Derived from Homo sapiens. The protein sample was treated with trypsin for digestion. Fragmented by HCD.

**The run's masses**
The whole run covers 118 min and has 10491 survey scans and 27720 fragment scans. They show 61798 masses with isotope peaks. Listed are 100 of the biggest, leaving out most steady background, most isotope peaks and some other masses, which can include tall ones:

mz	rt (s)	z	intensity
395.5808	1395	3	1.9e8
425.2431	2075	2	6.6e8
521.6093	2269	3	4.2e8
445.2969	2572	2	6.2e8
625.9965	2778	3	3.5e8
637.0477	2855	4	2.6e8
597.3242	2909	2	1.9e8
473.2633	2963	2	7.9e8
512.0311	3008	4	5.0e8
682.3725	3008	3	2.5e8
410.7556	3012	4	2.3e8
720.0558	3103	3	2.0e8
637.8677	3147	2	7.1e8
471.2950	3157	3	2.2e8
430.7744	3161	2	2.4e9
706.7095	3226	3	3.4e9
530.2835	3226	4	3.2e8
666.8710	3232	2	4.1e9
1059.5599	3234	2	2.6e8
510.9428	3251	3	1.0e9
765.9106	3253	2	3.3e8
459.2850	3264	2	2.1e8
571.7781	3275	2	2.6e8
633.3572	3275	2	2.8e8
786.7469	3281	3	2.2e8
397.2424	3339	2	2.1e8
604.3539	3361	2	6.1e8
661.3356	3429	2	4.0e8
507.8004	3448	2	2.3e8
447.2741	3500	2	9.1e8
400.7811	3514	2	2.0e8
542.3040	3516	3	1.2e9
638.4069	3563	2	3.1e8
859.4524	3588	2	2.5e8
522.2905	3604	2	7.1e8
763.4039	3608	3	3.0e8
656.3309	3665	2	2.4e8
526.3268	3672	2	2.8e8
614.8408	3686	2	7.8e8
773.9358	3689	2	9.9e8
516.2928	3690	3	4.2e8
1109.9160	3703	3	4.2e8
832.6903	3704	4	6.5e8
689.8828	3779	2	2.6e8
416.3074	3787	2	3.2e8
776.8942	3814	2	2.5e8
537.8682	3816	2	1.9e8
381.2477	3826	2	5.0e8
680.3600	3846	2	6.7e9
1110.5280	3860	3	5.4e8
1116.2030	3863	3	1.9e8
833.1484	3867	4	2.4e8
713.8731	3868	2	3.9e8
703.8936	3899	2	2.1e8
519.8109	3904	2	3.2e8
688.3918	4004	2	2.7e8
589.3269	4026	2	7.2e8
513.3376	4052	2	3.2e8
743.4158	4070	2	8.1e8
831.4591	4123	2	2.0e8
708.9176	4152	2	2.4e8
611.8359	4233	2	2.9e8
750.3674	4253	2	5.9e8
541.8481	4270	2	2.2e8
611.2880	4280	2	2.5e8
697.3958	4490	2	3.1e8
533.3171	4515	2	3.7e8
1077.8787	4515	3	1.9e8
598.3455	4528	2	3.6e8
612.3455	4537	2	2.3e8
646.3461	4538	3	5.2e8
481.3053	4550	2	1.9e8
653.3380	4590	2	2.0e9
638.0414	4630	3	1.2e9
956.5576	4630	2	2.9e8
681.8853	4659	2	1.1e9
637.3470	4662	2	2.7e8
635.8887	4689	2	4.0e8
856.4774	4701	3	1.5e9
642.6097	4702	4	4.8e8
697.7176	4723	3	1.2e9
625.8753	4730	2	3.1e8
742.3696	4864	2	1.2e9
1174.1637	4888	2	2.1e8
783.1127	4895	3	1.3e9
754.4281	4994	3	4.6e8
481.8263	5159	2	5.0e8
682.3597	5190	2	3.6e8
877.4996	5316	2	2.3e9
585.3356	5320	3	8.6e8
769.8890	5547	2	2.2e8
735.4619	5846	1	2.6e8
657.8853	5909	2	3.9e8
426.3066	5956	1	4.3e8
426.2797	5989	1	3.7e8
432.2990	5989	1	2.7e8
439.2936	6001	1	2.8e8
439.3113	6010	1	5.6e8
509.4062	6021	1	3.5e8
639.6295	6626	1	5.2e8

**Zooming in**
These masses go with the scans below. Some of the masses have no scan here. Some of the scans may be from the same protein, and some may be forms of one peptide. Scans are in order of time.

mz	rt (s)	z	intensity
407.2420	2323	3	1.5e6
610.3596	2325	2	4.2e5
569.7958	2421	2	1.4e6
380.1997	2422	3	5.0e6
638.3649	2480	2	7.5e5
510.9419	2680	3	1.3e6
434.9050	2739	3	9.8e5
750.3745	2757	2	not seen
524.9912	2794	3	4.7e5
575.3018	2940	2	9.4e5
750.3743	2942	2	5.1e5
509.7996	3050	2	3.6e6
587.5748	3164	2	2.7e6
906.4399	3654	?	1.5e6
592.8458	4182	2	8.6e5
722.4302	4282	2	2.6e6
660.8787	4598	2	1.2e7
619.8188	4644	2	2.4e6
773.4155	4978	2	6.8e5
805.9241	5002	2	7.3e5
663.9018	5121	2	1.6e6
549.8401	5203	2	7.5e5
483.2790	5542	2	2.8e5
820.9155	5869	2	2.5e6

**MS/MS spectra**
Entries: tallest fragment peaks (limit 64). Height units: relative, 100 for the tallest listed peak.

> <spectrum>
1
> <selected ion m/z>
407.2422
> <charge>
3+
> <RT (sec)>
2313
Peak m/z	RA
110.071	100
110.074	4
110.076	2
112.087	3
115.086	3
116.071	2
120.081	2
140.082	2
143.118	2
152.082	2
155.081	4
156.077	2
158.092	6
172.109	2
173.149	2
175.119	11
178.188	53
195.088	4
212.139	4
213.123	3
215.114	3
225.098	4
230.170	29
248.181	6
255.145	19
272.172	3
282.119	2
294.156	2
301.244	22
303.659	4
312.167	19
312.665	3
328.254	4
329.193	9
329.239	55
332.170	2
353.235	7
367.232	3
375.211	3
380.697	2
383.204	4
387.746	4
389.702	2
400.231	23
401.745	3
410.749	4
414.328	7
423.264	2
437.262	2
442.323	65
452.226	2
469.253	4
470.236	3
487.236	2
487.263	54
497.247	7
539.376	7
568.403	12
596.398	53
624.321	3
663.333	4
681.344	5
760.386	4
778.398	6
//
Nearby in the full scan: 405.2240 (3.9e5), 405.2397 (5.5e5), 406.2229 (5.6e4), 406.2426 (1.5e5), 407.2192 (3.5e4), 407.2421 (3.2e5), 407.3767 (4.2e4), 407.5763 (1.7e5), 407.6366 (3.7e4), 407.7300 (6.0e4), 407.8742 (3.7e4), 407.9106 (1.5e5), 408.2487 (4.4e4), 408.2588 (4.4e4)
Peptide call: (+229.16)-VLPGHSAGPR
Est. probability: 0.99
Alternative assignments: nothing close
Protein: Endoglin (ENG, P17813)
Labelled peaks: imm(H) 110.071, imm(R-NH3) 112.087, int(PG) 155.081, y(1)-NH3 158.092, y(1) 175.119, int(GH) 195.088, int(HS) 225.098, tag ion 230.170, y(2)-NH3 255.145, y(2) 272.172, int(GHS) 282.119, a(1) 301.244, y(6)-H2O^2 303.659, y(3)-NH3 312.167, y(6)^2 312.665, y(3) 329.193, b(1) 329.239, y(7)-H2O^2 332.170, b(5)^2 367.232, y(8)-H2O^2 380.697, y(4)-NH3 383.204, y(8)^2 389.702, y(4) 400.231, b(6)-H2O^2 401.745, b(6)^2 410.749, a(2) 414.328, b(7)-H2O^2 437.262, b(2) 442.323, y(5)-H2O 469.253, y(5)-NH3 470.236, y(5) 487.263, b(3) 539.376, a(4) 568.403, b(4) 596.398, y(6) 624.321, y(7)-H2O 663.333, y(7) 681.344, y(8)-H2O 760.386, y(8) 778.398

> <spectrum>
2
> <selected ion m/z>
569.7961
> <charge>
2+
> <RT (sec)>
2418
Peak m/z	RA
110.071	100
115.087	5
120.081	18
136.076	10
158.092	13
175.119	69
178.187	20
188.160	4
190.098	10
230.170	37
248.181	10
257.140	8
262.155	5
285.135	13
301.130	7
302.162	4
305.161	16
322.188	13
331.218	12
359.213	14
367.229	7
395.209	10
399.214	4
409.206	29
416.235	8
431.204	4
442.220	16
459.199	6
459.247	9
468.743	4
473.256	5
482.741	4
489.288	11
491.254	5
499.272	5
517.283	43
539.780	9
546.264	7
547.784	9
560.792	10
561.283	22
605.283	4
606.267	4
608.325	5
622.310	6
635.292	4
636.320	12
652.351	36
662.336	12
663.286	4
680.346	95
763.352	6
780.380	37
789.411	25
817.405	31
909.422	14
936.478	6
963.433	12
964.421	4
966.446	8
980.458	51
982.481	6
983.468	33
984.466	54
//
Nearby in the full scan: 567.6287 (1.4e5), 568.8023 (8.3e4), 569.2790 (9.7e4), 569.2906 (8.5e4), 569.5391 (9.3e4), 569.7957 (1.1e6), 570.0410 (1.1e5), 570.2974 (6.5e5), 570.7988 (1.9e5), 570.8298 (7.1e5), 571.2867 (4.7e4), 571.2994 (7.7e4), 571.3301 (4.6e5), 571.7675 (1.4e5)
Peptide call: (+229.16)-EGTYHFR
Est. probability: 0.99
Alternative assignments: nothing close
Protein: Alanine aminotransferase 1 (GPT, P24298) (or a close relative)
Labelled peaks: imm(H) 110.071, imm(F) 120.081, imm(Y) 136.076, y(1)-NH3 158.092, y(1) 175.119, tag ion 230.170, int(HF-CO) 257.140, int(HF) 285.135, int(YH) 301.130, y(2)-NH3 305.161, y(2) 322.188, a(1) 331.218, b(1) 359.213, b(5)^2 409.206, b(2) 416.235, y(3)-NH3 442.220, int(GTYH) 459.199, y(3) 459.247, b(6)^2 482.741, a(3) 489.288, b(3)-H2O 499.272, b(3) 517.283, precursor-H2O^2 560.792, precursor-NH3^2 561.283, y(4)-NH3 605.283, y(4) 622.310, a(4) 652.351, b(4)-H2O 662.336, b(4) 680.346, y(6)-NH3 763.352, y(6) 780.380, a(5) 789.411, b(5) 817.405

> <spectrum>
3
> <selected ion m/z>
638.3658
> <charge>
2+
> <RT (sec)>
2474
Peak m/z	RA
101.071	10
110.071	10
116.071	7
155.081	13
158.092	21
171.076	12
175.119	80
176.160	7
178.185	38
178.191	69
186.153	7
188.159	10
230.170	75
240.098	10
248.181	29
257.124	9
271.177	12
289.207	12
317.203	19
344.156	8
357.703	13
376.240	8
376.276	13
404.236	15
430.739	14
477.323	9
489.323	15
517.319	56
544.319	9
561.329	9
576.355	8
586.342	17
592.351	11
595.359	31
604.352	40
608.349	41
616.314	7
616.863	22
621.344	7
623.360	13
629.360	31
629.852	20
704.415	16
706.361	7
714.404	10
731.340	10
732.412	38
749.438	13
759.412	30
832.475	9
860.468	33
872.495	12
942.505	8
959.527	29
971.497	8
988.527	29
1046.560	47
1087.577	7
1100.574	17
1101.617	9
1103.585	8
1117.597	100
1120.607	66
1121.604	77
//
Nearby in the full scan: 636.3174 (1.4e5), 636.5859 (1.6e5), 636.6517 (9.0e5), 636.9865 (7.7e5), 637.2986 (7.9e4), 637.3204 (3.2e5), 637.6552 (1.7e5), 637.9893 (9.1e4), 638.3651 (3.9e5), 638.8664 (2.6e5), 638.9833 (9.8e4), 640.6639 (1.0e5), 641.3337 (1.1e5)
Peptide call: (+229.16)-SSLSQQQLR
Est. probability: 0.99
Alternative assignments: nothing close
Protein: Chondroitin sulfate proteoglycan 4 (CSPG4, Q6UVK1)
Labelled peaks: imm(Q) 101.071, y(1)-NH3 158.092, y(1) 175.119, tag ion 230.170, y(2)-NH3 271.177, a(1) 289.207, b(1) 317.203, int(SQQ) 344.156, a(2) 376.240, b(2) 404.236, a(3) 489.323, b(3) 517.319, y(4) 544.319, a(4) 576.355, b(4)-H2O 586.342, b(4) 604.352, precursor-H2O^2 629.360, precursor-NH3^2 629.852, a(5) 704.415, b(5)-H2O 714.404, b(5) 732.412, y(6) 759.412, a(6) 832.475, b(6) 860.468, y(7) 872.495, y(8)-NH3 942.505, y(8) 959.527, b(7)-NH3 971.497, b(7) 988.527, b(8) 1101.617

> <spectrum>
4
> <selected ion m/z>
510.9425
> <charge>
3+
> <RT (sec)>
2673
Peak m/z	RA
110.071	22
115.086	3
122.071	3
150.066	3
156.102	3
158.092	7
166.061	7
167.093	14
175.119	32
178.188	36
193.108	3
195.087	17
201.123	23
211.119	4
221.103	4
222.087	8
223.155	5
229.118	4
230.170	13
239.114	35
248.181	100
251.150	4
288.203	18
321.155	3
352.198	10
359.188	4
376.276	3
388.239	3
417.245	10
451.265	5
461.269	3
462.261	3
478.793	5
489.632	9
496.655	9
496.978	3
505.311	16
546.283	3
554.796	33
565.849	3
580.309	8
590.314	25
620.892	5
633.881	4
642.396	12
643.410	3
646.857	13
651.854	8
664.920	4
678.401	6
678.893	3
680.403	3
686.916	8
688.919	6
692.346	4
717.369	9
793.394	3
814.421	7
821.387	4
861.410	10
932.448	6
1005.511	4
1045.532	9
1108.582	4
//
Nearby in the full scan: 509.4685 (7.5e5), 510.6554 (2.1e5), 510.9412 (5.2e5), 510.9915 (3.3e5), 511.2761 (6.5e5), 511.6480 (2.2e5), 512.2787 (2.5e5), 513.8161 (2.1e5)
Peptide call: (+229.16)-DIASTPHELYR
Est. probability: 0.90
Alternative assignments: nothing close
Protein: Collagen alpha-2(VI) chain (COL6A2, P12110)
Labelled peaks: imm(H) 110.071, y(1)-NH3 158.092, y(1) 175.119, tag ion 230.170, y(2)-NH3 321.155, y(5)^2 359.188, y(3) 451.265, y(4) 580.309, y(5) 717.369, y(6) 814.421

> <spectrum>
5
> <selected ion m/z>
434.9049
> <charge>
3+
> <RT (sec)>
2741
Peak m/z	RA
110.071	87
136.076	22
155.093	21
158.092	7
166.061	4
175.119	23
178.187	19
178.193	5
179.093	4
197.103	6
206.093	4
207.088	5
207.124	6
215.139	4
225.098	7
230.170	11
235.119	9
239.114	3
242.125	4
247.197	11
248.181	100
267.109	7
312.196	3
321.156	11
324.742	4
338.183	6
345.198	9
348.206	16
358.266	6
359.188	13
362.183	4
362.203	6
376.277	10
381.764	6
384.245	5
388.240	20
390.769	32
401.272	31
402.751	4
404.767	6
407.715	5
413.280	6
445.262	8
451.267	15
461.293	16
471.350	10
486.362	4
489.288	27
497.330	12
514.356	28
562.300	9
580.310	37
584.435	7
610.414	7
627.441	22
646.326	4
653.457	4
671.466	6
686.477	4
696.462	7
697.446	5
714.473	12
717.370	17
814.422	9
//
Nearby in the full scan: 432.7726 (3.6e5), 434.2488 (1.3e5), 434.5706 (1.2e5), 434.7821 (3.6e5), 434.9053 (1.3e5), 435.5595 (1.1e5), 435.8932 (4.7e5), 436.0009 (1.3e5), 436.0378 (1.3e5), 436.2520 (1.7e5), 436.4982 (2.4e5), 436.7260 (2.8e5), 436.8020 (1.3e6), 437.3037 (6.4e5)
Compared with scan 4, the neutral mass is about 228.11 Da lighter. Shared peaks include that scan's y(1), y(3), y(4), y(5), y(5)^2 and y(6).
Peptide call: (+229.16)-ASTPHELYR
Est. probability: 0.99
Alternative assignments: nothing close
Protein: Collagen alpha-2(VI) chain (COL6A2, P12110)
Labelled peaks: imm(H) 110.071, imm(Y) 136.076, y(1)-NH3 158.092, y(1) 175.119, tag ion 230.170, y(2)-NH3 321.156, y(2) 338.183, y(5)^2 359.188, b(5)^2 362.203, b(2) 388.240, y(6)^2 407.715, y(3) 451.267, a(3) 461.293, b(3) 489.288, y(4)-H2O 562.300, y(4) 580.310, y(5) 717.370, y(6) 814.422

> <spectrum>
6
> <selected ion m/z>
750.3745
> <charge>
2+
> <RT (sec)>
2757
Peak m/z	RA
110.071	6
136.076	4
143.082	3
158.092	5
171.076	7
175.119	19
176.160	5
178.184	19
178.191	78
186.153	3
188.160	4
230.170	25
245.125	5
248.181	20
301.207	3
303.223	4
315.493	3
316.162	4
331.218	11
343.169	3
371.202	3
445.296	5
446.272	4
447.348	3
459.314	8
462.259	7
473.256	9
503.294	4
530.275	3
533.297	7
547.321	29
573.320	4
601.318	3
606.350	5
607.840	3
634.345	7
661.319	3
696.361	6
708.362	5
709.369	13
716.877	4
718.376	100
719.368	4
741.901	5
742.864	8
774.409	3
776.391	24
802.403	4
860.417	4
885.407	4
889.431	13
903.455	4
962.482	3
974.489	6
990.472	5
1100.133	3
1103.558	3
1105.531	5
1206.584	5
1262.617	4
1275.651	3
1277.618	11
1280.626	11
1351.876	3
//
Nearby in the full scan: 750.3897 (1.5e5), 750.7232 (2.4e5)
Peptide call: (+229.16)-TMATM(+15.99)GDTLASR
Est. probability: 0.99
Alternative assignments: nothing close
Protein: Protein transport protein Sec16A (SEC16A, O15027)
Labelled peaks: y(1)-NH3 158.092, y(1) 175.119, tag ion 230.170, y(2)-NH3 245.125, a(1) 303.223, y(3)-NH3 316.162, b(1) 331.218, y(4) 446.272, b(2) 462.259, b(3) 533.297, y(5) 547.321, a(4) 606.350, b(4) 634.345, precursor-CH4SO^2 718.376, y(7) 719.368, y(8)-CH4SO 802.403, b(7)-CH4SO 889.431, y(9)-CH4SO 903.455, y(10)-CH4SO 974.489, b(8)-CH4SO 990.472, b(9)-CH4SO 1103.558, y(11)-CH4SO 1105.531

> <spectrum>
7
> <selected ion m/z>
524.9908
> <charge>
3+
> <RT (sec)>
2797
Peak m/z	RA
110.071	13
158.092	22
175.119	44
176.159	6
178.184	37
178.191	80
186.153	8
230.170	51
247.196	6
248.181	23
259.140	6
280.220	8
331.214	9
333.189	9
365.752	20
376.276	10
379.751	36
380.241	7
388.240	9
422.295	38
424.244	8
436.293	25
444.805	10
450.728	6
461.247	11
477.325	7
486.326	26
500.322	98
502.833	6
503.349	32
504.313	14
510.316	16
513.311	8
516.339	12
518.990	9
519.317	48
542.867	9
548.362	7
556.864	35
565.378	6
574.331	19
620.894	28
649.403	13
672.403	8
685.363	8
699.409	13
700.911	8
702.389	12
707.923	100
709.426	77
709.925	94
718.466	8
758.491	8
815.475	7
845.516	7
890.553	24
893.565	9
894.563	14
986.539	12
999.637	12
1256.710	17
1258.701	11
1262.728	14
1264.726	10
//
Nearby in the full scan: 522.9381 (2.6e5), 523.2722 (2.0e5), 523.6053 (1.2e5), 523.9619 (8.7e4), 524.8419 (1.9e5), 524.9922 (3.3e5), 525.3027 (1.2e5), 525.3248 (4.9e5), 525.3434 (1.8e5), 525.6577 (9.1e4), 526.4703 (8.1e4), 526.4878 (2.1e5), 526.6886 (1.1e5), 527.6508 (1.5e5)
Peptide call: (+229.16)-K(+229.16)GNLQLQGTR
Est. probability: 0.99
Alternative assignments: nothing close
Protein: Chondroitin sulfate proteoglycan 4 (CSPG4, Q6UVK1)
Labelled peaks: y(1)-NH3 158.092, y(1) 175.119, tag ion 230.170, y(2)-NH3 259.140, y(3) 333.189, b(3)^2 379.751, b(4)^2 436.293, y(4) 461.247, b(5)^2 500.322, precursor-H2O^3 518.990, precursor-NH3^3 519.317, b(6)^2 556.864, y(5) 574.331, b(7)^2 620.894, b(8)^2 649.403, y(6)-NH3 685.363, y(6) 702.389, b(3) 758.491, y(7) 815.475, y(9) 986.539, b(5) 999.637

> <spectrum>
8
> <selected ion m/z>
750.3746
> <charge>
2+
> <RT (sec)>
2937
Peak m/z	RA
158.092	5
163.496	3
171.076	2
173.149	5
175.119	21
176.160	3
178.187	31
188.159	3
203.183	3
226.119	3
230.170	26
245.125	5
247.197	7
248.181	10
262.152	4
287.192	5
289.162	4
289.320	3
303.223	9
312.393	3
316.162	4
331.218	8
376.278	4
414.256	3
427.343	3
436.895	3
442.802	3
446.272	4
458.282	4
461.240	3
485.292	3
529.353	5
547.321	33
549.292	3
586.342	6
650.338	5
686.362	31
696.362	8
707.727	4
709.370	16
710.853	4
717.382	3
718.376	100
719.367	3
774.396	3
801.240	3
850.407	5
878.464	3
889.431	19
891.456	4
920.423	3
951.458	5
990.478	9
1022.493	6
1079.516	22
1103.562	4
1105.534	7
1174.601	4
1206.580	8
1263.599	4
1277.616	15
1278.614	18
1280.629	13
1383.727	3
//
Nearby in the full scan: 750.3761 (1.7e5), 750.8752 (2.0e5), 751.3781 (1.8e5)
Same precursor as scan 6, but 3 min later. A modification may sit on another residue here, which would move the fragments between the two sites. Recurring here: that scan's b(1), y(1), y(4), y(5) and y(7).
Peptide call: (+229.16)-TM(+15.99)ATMGDTLASR
Est. probability: 0.99
Alternative assignments: nothing close
Protein: Protein transport protein Sec16A (SEC16A, O15027)
Labelled peaks: y(1)-NH3 158.092, y(1) 175.119, tag ion 230.170, y(2)-NH3 245.125, y(2) 262.152, a(1) 303.223, y(3)-NH3 316.162, b(1) 331.218, b(2)-CH4SO 414.256, y(4) 446.272, b(3)-CH4SO 485.292, y(5) 547.321, b(3) 549.292, b(4)-CH4SO 586.342, b(4) 650.338, b(5)-CH4SO 717.382, precursor-CH4SO^2 718.376, y(7) 719.367, y(8) 850.407, b(7)-CH4SO 889.431, y(9) 951.458, b(8)-CH4SO 990.478, y(10) 1022.493, b(9)-CH4SO 1103.562, y(11)-CH4SO 1105.534, b(10)-CH4SO 1174.601

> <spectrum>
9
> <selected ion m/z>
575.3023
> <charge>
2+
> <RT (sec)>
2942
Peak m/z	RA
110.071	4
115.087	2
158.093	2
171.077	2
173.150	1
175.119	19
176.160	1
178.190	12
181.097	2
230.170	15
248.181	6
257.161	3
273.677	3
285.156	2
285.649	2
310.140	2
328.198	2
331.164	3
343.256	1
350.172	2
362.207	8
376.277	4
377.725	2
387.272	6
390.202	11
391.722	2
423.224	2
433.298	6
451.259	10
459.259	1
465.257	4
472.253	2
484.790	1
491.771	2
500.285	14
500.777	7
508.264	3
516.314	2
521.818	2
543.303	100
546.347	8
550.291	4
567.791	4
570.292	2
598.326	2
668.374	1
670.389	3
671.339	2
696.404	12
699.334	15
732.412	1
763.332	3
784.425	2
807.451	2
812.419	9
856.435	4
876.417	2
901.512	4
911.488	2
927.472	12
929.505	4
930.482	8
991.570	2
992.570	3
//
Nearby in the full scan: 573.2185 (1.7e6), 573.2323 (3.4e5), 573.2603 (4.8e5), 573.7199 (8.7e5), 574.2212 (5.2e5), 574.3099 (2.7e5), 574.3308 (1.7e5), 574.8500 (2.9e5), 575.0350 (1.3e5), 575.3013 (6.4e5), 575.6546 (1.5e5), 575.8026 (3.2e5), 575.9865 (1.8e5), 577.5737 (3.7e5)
Peptide call: (+229.16)-C(+57.02)PM(+15.99)ELVR
Est. probability: 0.90
Alternative assignments: nothing close
Protein: Signal transducer and activator of transcription 5B (STAT5B, P51692)
Labelled peaks: y(1)-NH3 158.093, y(1) 175.119, tag ion 230.170, y(2)-NH3 257.161, a(1) 362.207, y(3) 387.272, b(1) 390.202, a(2) 459.259, y(4) 516.314, precursor-CH4SO^2 543.303, b(3)-CH4SO 570.292, y(6)-CH4SO 696.404, b(4)-CH4SO 699.334, b(4) 763.332, b(5)-CH4SO 812.419, b(5) 876.417, b(6)-CH4SO 911.488

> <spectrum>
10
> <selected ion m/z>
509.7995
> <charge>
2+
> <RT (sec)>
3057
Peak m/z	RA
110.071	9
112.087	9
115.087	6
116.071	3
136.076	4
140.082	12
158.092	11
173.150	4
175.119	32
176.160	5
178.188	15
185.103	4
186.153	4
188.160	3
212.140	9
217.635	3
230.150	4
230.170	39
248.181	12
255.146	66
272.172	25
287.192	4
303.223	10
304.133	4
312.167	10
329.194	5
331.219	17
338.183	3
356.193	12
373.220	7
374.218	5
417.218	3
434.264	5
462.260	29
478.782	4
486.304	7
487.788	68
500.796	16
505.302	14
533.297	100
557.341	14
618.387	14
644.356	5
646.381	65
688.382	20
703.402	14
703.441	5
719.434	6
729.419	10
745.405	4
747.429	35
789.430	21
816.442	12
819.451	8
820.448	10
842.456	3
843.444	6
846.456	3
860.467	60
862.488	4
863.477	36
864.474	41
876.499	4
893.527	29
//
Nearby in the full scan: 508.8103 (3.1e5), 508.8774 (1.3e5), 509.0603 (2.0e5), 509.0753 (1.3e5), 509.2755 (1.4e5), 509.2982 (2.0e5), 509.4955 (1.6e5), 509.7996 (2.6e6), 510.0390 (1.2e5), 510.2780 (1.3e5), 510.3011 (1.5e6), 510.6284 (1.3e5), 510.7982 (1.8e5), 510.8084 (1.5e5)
Peptide call: (+229.16)-TMAITPR
Est. probability: 0.99
Alternative assignments: nothing close
Protein: Cytoplasmic dynein 1 heavy chain 1 (DYNC1H1, Q14204)
Labelled peaks: imm(R-NH3) 112.087, y(1)-NH3 158.092, y(1) 175.119, tag ion 230.170, y(2)-NH3 255.146, y(2) 272.172, a(1) 303.223, b(1) 331.219, y(3)-NH3 356.193, y(3) 373.220, int(MAIT) 417.218, a(2) 434.264, b(2) 462.260, y(4) 486.304, precursor-H2O^2 500.796, a(3) 505.302, b(3) 533.297, y(5) 557.341, a(4) 618.387, b(4) 646.381, y(6) 688.382, a(5) 719.434, b(5)-H2O 729.419, b(5) 747.429

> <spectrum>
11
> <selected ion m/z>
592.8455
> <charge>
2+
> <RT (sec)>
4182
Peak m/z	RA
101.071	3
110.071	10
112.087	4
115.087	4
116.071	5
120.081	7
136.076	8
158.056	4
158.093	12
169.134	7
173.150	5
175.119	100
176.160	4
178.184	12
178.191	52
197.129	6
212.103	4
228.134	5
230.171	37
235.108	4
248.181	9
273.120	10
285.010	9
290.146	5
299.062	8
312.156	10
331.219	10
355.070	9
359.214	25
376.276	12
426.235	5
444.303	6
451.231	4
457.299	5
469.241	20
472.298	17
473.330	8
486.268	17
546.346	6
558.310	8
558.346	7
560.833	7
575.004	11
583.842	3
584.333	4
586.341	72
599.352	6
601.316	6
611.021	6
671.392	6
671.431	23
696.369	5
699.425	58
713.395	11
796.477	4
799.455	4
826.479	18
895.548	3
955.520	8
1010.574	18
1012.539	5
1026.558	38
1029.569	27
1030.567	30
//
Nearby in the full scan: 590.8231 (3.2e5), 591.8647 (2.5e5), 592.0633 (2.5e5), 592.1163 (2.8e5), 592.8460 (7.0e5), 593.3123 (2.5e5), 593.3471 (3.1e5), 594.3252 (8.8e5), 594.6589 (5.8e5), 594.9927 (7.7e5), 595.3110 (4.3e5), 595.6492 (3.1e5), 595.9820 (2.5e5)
Peptide call: (+229.16)-ELNLPVDR
Est. probability: 0.99
Alternative assignments: nothing close
Protein: DNA polymerase subunit gamma-1 (POLG, P54098)
Labelled peaks: imm(R-NH3) 112.087, y(1)-NH3 158.093, int(PV-CO) 169.134, y(1) 175.119, int(PV) 197.129, int(LN) 228.134, tag ion 230.171, y(2)-NH3 273.120, y(2) 290.146, int(PVD) 312.156, a(1) 331.219, b(1) 359.214, a(2) 444.303, y(4)-NH3 469.241, b(2) 472.298, y(4) 486.268, a(3) 558.346, precursor-H2O^2 583.842, precursor-NH3^2 584.333, b(3) 586.341, y(5) 599.352, a(4) 671.431, y(6)-NH3 696.369, b(4) 699.425, y(6) 713.395, b(5) 796.477, y(7) 826.479, b(6) 895.548, b(7) 1010.574

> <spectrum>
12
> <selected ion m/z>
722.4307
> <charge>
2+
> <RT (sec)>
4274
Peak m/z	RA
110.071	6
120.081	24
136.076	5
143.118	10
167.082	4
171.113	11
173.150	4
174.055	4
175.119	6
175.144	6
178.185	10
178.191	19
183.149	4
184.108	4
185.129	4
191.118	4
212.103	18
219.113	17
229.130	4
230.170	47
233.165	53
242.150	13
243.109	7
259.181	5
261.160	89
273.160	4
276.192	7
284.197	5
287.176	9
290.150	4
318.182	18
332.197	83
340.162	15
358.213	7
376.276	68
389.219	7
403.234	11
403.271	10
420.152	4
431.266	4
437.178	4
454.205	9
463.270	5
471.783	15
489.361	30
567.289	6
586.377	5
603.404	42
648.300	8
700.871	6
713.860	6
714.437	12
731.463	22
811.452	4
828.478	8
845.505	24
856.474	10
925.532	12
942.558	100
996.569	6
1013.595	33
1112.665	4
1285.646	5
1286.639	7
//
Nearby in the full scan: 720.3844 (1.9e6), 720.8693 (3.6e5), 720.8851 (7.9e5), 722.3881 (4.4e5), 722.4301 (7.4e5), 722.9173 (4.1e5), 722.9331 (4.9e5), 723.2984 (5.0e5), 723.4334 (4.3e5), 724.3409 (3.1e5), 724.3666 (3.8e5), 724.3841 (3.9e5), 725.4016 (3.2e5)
Peptide call: LFAVAPNQNLK(+229.16)
Est. probability: 0.99
Alternative assignments: nothing close
Protein: Collagen alpha-2(VI) chain (COL6A2, P12110)
Labelled peaks: imm(F) 120.081, int(AV-CO) 143.118, int(AV) 171.113, int(PN-CO) 184.108, int(FA-CO) 191.118, int(PN) 212.103, int(FA) 219.113, tag ion 230.170, a(2) 233.165, int(AVA) 242.150, int(NQ) 243.109, b(2) 261.160, int(FAV) 318.182, b(3) 332.197, int(PNQ) 340.162, y(1) 376.276, int(FAVA) 389.219, a(4) 403.271, b(4) 431.266, int(PNQN) 454.205, y(6)-NH3^2 463.270, y(6)^2 471.783, y(2) 489.361, int(PNQNL) 567.289, y(3)-NH3 586.377, y(3) 603.404, y(4)-NH3 714.437, y(4) 731.463, y(5)-NH3 828.478, y(5) 845.505, y(6)-NH3 925.532, y(6) 942.558, y(7)-NH3 996.569, y(7) 1013.595, y(8) 1112.665

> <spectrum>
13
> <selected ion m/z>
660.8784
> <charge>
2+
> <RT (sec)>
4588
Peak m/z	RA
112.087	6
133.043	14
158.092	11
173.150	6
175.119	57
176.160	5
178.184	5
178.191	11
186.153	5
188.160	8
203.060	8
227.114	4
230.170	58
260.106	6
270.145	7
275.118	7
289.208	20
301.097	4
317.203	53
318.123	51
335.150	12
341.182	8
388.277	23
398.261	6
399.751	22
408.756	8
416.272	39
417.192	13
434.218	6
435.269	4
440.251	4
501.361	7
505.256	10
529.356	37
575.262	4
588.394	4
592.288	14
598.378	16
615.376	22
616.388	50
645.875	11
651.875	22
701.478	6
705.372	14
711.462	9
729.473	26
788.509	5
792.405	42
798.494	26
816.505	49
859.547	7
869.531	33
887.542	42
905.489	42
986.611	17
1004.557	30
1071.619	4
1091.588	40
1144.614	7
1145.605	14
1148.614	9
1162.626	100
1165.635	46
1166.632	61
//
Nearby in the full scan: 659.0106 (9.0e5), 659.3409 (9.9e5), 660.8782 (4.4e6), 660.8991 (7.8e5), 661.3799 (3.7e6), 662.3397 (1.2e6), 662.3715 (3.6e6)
Peptide call: (+229.16)-SVLSLSAVC(+57.02)R
Est. probability: 0.99
Alternative assignments: nothing close
Protein: F-box only protein 7 (FBXO7, Q9Y3I1)
Labelled peaks: imm(R-NH3) 112.087, imm(C(cam)) 133.043, y(1)-NH3 158.092, y(1) 175.119, tag ion 230.170, int(VC(+57.02)) 260.106, a(1) 289.208, b(1) 317.203, y(2)-NH3 318.123, y(2) 335.150, a(2) 388.277, b(2)-H2O 398.261, b(2) 416.272, y(3)-NH3 417.192, y(3) 434.218, a(3) 501.361, y(4) 505.256, b(3) 529.356, y(5)-NH3 575.262, a(4) 588.394, y(5) 592.288, b(4)-H2O 598.378, b(4) 616.388, precursor-H2O^2 651.875, a(5) 701.478, y(6) 705.372, b(5)-H2O 711.462, b(5) 729.473, a(6) 788.509, y(7) 792.405, b(6)-H2O 798.494, b(6) 816.505, a(7) 859.547, b(7)-H2O 869.531, b(7) 887.542, y(8) 905.489, b(8) 986.611, y(9) 1004.557

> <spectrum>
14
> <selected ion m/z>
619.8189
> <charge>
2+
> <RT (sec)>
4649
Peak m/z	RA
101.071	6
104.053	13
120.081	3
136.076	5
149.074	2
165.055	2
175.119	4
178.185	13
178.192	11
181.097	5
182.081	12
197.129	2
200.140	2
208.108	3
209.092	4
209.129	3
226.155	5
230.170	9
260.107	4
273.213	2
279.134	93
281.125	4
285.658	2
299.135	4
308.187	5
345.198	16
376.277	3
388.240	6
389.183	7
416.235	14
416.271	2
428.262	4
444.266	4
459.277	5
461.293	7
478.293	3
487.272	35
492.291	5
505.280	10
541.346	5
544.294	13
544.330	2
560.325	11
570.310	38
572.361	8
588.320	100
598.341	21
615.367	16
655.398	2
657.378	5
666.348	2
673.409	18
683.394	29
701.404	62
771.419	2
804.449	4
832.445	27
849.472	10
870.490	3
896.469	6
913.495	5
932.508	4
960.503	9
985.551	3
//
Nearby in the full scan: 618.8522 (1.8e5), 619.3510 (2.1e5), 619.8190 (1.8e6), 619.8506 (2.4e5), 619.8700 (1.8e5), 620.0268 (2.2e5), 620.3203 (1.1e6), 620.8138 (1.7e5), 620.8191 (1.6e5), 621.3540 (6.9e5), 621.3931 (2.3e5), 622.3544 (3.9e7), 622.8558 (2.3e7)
Peptide call: (+229.16)-DAATIMQPY
Est. probability: 0.99
Alternative assignments: nothing close
Protein: Cytoplasmic dynein 1 heavy chain 1 (DYNC1H1, Q14204)
Labelled peaks: imm(Q) 101.071, imm(M) 104.053, imm(Y) 136.076, y(1) 182.081, tag ion 230.170, int(MQ) 260.107, y(2) 279.134, b(1) 345.198, a(2) 388.240, y(3)-H2O 389.183, b(2) 416.235, a(3) 459.277, b(3) 487.272, a(4) 560.325, b(4)-H2O 570.310, b(4) 588.320, a(5) 673.409, b(5)-H2O 683.394, b(5) 701.404, a(6) 804.449, b(6) 832.445, a(7) 932.508, b(7) 960.503

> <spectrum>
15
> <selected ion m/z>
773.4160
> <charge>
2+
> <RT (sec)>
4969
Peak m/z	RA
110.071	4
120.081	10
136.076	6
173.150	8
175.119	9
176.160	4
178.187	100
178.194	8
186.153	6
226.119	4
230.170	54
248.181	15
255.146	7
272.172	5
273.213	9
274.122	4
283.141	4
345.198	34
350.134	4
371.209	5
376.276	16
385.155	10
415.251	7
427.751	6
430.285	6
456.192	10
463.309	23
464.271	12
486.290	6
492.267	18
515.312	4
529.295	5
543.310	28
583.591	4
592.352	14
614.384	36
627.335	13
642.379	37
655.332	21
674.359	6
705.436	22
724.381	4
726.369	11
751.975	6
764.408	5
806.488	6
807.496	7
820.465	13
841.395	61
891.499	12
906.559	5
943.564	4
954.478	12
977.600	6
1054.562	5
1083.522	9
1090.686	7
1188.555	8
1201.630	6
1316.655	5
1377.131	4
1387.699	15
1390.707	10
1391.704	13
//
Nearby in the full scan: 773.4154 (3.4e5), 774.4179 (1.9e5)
Peptide call: (+229.16)-DFYADLESK(+229.16)
Est. probability: 0.99
Alternative assignments: nothing close
Protein: Tyrosine-protein phosphatase non-receptor type 23 (PTPN23, Q9H3S7)
Labelled peaks: imm(F) 120.081, imm(Y) 136.076, tag ion 230.170, b(1) 345.198, int(YAD) 350.134, y(1) 376.276, y(2) 463.309, a(2) 464.271, b(2) 492.267, y(3) 592.352, a(3) 627.335, b(3) 655.332, y(4) 705.436, b(4) 726.369, precursor-H2O^2 764.408, y(5) 820.465, b(5) 841.395, y(6) 891.499, b(6) 954.478, y(7) 1054.562, b(7) 1083.522, y(8) 1201.630

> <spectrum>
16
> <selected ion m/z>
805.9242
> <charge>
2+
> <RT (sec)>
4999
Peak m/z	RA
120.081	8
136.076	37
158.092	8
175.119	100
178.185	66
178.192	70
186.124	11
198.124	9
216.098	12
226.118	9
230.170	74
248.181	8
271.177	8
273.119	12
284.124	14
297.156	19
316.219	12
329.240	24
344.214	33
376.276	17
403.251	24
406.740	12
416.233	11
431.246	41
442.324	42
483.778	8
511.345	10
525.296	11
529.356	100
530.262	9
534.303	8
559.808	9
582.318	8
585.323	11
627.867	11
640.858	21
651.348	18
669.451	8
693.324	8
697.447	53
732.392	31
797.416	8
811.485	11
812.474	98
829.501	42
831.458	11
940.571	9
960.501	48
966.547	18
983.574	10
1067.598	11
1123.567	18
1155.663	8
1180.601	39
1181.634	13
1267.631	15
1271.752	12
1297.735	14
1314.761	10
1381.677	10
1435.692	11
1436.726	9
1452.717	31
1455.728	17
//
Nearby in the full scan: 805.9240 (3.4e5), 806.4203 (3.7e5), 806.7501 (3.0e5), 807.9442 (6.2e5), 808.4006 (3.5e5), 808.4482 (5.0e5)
Peptide call: (+229.16)-NSPGFVEYVVDR
Est. probability: 0.99
Alternative assignments: nothing close
Protein: 26S proteasome non-ATPase regulatory subunit 5 (PSMD5, Q16401)
Labelled peaks: imm(F) 120.081, imm(Y) 136.076, y(1)-NH3 158.092, y(1) 175.119, tag ion 230.170, y(2)-NH3 273.119, a(1) 316.219, b(1) 344.214, a(2) 403.251, b(2) 431.246, int(PGFVE) 530.262, b(4) 585.323, y(5) 651.348, int(PGFVEY) 693.324, b(5) 732.392, precursor-NH3^2 797.416, b(6) 831.458, b(7) 960.501, b(8) 1123.567, y(10) 1180.601, y(11) 1267.631, b(11) 1436.726

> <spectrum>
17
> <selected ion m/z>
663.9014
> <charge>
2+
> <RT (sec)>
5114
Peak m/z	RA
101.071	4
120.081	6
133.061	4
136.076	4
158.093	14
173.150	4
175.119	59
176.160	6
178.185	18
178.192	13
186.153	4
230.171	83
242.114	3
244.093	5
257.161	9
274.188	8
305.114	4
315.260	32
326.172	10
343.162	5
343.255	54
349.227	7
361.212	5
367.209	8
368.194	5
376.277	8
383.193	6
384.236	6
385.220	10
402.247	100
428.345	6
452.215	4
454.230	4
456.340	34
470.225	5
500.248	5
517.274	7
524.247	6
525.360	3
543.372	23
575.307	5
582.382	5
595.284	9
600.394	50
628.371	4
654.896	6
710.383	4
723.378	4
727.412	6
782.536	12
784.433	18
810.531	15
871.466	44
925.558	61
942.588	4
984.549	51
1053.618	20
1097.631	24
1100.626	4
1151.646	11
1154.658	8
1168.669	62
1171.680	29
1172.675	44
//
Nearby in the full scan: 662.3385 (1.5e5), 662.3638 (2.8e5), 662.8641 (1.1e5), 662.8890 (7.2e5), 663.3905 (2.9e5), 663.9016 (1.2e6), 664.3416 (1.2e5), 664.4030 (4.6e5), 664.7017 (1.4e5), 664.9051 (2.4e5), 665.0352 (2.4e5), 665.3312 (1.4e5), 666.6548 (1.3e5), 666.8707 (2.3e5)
Peptide call: (+229.16)-LLSGPLDQVR
Est. probability: 0.99
Alternative assignments: nothing close
Protein: Tyrosine-protein phosphatase non-receptor type 23 (PTPN23, Q9H3S7)
Labelled peaks: imm(Q) 101.071, y(1)-NH3 158.093, y(1) 175.119, tag ion 230.171, int(SGP) 242.114, int(DQ) 244.093, y(2)-NH3 257.161, y(2) 274.188, a(1) 315.260, int(PLD) 326.172, int(DQV) 343.162, b(1) 343.255, int(GPLD) 383.193, y(3)-H2O 384.236, y(3)-NH3 385.220, y(3) 402.247, a(2) 428.345, int(PLDQ) 454.230, b(2) 456.340, y(4)-NH3 500.248, y(4) 517.274, b(3)-H2O 525.360, b(3) 543.372, b(4)-H2O 582.382, b(4) 600.394, precursor-H2O^2 654.896, y(6)-NH3 710.383, y(6) 727.412, a(6) 782.536, y(7) 784.433, b(6) 810.531, y(8) 871.466, b(7) 925.558, y(9) 984.549, b(8) 1053.618

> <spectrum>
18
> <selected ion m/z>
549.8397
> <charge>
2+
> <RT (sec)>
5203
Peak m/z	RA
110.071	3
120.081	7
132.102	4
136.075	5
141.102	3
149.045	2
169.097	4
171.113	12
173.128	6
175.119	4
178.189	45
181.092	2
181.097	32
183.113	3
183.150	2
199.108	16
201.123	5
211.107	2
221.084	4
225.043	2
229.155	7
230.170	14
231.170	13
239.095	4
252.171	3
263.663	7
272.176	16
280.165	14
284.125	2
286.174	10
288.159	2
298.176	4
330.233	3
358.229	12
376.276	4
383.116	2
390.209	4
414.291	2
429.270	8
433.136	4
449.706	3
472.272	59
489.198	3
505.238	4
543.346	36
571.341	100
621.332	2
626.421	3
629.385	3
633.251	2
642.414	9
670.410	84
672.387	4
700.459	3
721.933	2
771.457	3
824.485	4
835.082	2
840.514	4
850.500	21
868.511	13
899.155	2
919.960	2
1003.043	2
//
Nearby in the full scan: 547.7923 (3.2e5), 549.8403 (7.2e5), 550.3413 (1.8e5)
Peptide call: (+229.16)-QNVVPTVL
Est. probability: 0.98
Alternative assignments: nothing close
Protein: Collagen alpha-2(VI) chain (COL6A2, P12110)
Labelled peaks: y(1) 132.102, int(PT-CO) 171.113, int(TV-CO) 173.128, int(PT-H2O) 181.097, int(TV-H2O) 183.113, int(PT) 199.108, int(TV) 201.123, tag ion 230.170, y(2) 231.170, int(VPT-H2O) 280.165, int(VPT) 298.176, a(1) 330.233, b(1) 358.229, y(4) 429.270, b(2) 472.272, a(3) 543.346, b(3) 571.341, a(4) 642.414, b(4) 670.410, a(6) 840.514, b(6)-H2O 850.500, b(6) 868.511

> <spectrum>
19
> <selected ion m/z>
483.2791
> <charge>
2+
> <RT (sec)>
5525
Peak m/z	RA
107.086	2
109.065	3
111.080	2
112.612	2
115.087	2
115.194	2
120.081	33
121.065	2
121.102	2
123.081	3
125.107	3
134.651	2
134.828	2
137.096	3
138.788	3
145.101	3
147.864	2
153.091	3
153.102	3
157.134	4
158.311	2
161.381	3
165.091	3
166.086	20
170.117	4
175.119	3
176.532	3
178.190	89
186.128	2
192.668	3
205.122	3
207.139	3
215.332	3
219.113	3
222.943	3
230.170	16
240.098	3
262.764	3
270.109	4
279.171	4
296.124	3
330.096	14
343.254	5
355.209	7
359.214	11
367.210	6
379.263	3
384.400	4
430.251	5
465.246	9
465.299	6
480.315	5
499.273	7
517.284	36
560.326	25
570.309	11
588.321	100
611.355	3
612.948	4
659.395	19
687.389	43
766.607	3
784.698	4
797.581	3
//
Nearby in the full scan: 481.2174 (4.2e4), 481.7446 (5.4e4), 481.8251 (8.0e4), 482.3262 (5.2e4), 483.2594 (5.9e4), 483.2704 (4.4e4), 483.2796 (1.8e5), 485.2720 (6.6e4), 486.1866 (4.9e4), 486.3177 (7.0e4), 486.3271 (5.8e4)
Peptide call: (+229.16)-EASAVLF
Est. probability: 0.98
Alternative assignments: nothing close
Protein: Ribosomal protein S6 kinase alpha-3 (RPS6KA3, P51812)
Labelled peaks: imm(F) 120.081, y(1) 166.086, tag ion 230.170, y(2) 279.171, b(1) 359.214, b(2) 430.251, b(3)-H2O 499.273, b(3) 517.284, a(4) 560.326, b(4)-H2O 570.309, b(4) 588.321, a(5) 659.395, b(5) 687.389

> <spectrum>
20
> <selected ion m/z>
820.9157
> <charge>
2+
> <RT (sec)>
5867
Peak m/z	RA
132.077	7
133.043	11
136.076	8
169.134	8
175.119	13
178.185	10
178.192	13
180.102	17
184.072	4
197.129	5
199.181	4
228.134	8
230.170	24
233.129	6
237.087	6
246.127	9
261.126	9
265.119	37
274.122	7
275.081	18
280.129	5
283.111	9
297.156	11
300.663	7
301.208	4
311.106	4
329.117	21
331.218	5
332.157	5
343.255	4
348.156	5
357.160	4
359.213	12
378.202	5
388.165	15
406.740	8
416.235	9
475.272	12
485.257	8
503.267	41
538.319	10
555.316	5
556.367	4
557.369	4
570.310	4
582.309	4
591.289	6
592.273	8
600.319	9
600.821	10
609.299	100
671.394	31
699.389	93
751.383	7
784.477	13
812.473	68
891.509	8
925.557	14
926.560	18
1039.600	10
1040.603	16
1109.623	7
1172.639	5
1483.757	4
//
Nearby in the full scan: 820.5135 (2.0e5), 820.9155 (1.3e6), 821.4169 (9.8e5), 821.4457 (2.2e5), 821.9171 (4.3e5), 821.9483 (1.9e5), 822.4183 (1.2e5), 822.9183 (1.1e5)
Peptide call: (+229.16)-EGSPVLLNC(+57.02)LM(+15.99)Y
Est. probability: 0.99
Alternative assignments: nothing close
Protein: Dolichyl-diphosphooligosaccharide--protein glycosyltransferase subunit STT3A (STT3A, P46977)
Labelled peaks: imm(C(cam)) 133.043, imm(Y) 136.076, tag ion 230.170, y(2)-CH4SO 265.119, y(2)-H2O 311.106, y(2) 329.117, a(1) 331.218, b(1) 359.213, y(3)-CH4SO 378.202, int(LNC(+57.02)) 388.165, b(2) 416.235, a(3) 475.272, b(3)-H2O 485.257, b(3) 503.267, b(4)-H2O 582.309, b(4) 600.319, a(5) 671.394, b(5) 699.389, a(6) 784.477, b(6) 812.473, b(7) 925.557, b(8) 1039.600

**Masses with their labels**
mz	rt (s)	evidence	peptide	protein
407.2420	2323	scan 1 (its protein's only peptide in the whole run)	(+229.16)-VLPGHSAGPR	ENG (rests on one peptide)
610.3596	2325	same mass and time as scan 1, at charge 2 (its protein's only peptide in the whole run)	(+229.16)-VLPGHSAGPR	ENG (rests on one peptide)
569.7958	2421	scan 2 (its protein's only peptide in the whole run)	(+229.16)-EGTYHFR	GPT (or a close relative) (rests on one peptide)
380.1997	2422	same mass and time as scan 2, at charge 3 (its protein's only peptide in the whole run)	(+229.16)-EGTYHFR	GPT (or a close relative) (rests on one peptide)
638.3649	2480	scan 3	(+229.16)-SSLSQQQLR	CSPG4
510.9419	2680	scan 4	(+229.16)-DIASTPHELYR	COL6A2
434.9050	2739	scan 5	(+229.16)-ASTPHELYR	COL6A2
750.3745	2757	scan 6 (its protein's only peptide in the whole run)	(+229.16)-TMATM(+15.99)GDTLASR	SEC16A (rests on one peptide)
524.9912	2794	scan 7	(+229.16)-K(+229.16)GNLQLQGTR	CSPG4
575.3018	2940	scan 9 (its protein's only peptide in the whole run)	(+229.16)-C(+57.02)PM(+15.99)ELVR	STAT5B (rests on one peptide)
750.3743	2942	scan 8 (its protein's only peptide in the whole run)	(+229.16)-TM(+15.99)ATMGDTLASR	SEC16A (rests on one peptide)
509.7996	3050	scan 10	(+229.16)-TMAITPR	DYNC1H1
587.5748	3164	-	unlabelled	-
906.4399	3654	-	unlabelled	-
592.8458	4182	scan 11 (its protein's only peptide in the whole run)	(+229.16)-ELNLPVDR	POLG (rests on one peptide)
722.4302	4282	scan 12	LFAVAPNQNLK(+229.16)	COL6A2
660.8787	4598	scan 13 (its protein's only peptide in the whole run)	(+229.16)-SVLSLSAVC(+57.02)R	FBXO7 (rests on one peptide)
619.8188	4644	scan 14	(+229.16)-DAATIMQPY	DYNC1H1
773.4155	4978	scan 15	(+229.16)-DFYADLESK(+229.16)	PTPN23
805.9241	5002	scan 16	(+229.16)-NSPGFVEYVVDR	PSMD5
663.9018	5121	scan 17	(+229.16)-LLSGPLDQVR	PTPN23
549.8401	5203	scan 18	(+229.16)-QNVVPTVL	COL6A2
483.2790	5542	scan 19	(+229.16)-EASAVLF	RPS6KA3
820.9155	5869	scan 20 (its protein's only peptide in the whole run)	(+229.16)-EGSPVLLNC(+57.02)LM(+15.99)Y	STT3A (rests on one peptide)

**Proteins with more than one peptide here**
- Scans 3 and 7: 2 peptides of Chondroitin sulfate proteoglycan 4 (CSPG4, Q6UVK1). These scans cover residues 831-840 and 1959-1967 of its 2322 residues.
- Scans 4, 5, 12 and 18: 4 peptides of Collagen alpha-2(VI) chain (COL6A2, P12110). These scans cover residues 187-197, 203-213 and 967-974 of its 1019 residues.
- Scans 10 and 14: 2 peptides of Cytoplasmic dynein 1 heavy chain 1 (DYNC1H1, Q14204). These scans cover residues 2418-2426 and 3168-3174 of its 4646 residues.
- Scans 15 and 17: 2 peptides of Tyrosine-protein phosphatase non-receptor type 23 (PTPN23, Q9H3S7). These scans cover residues 528-537 and 677-685 of its 1636 residues.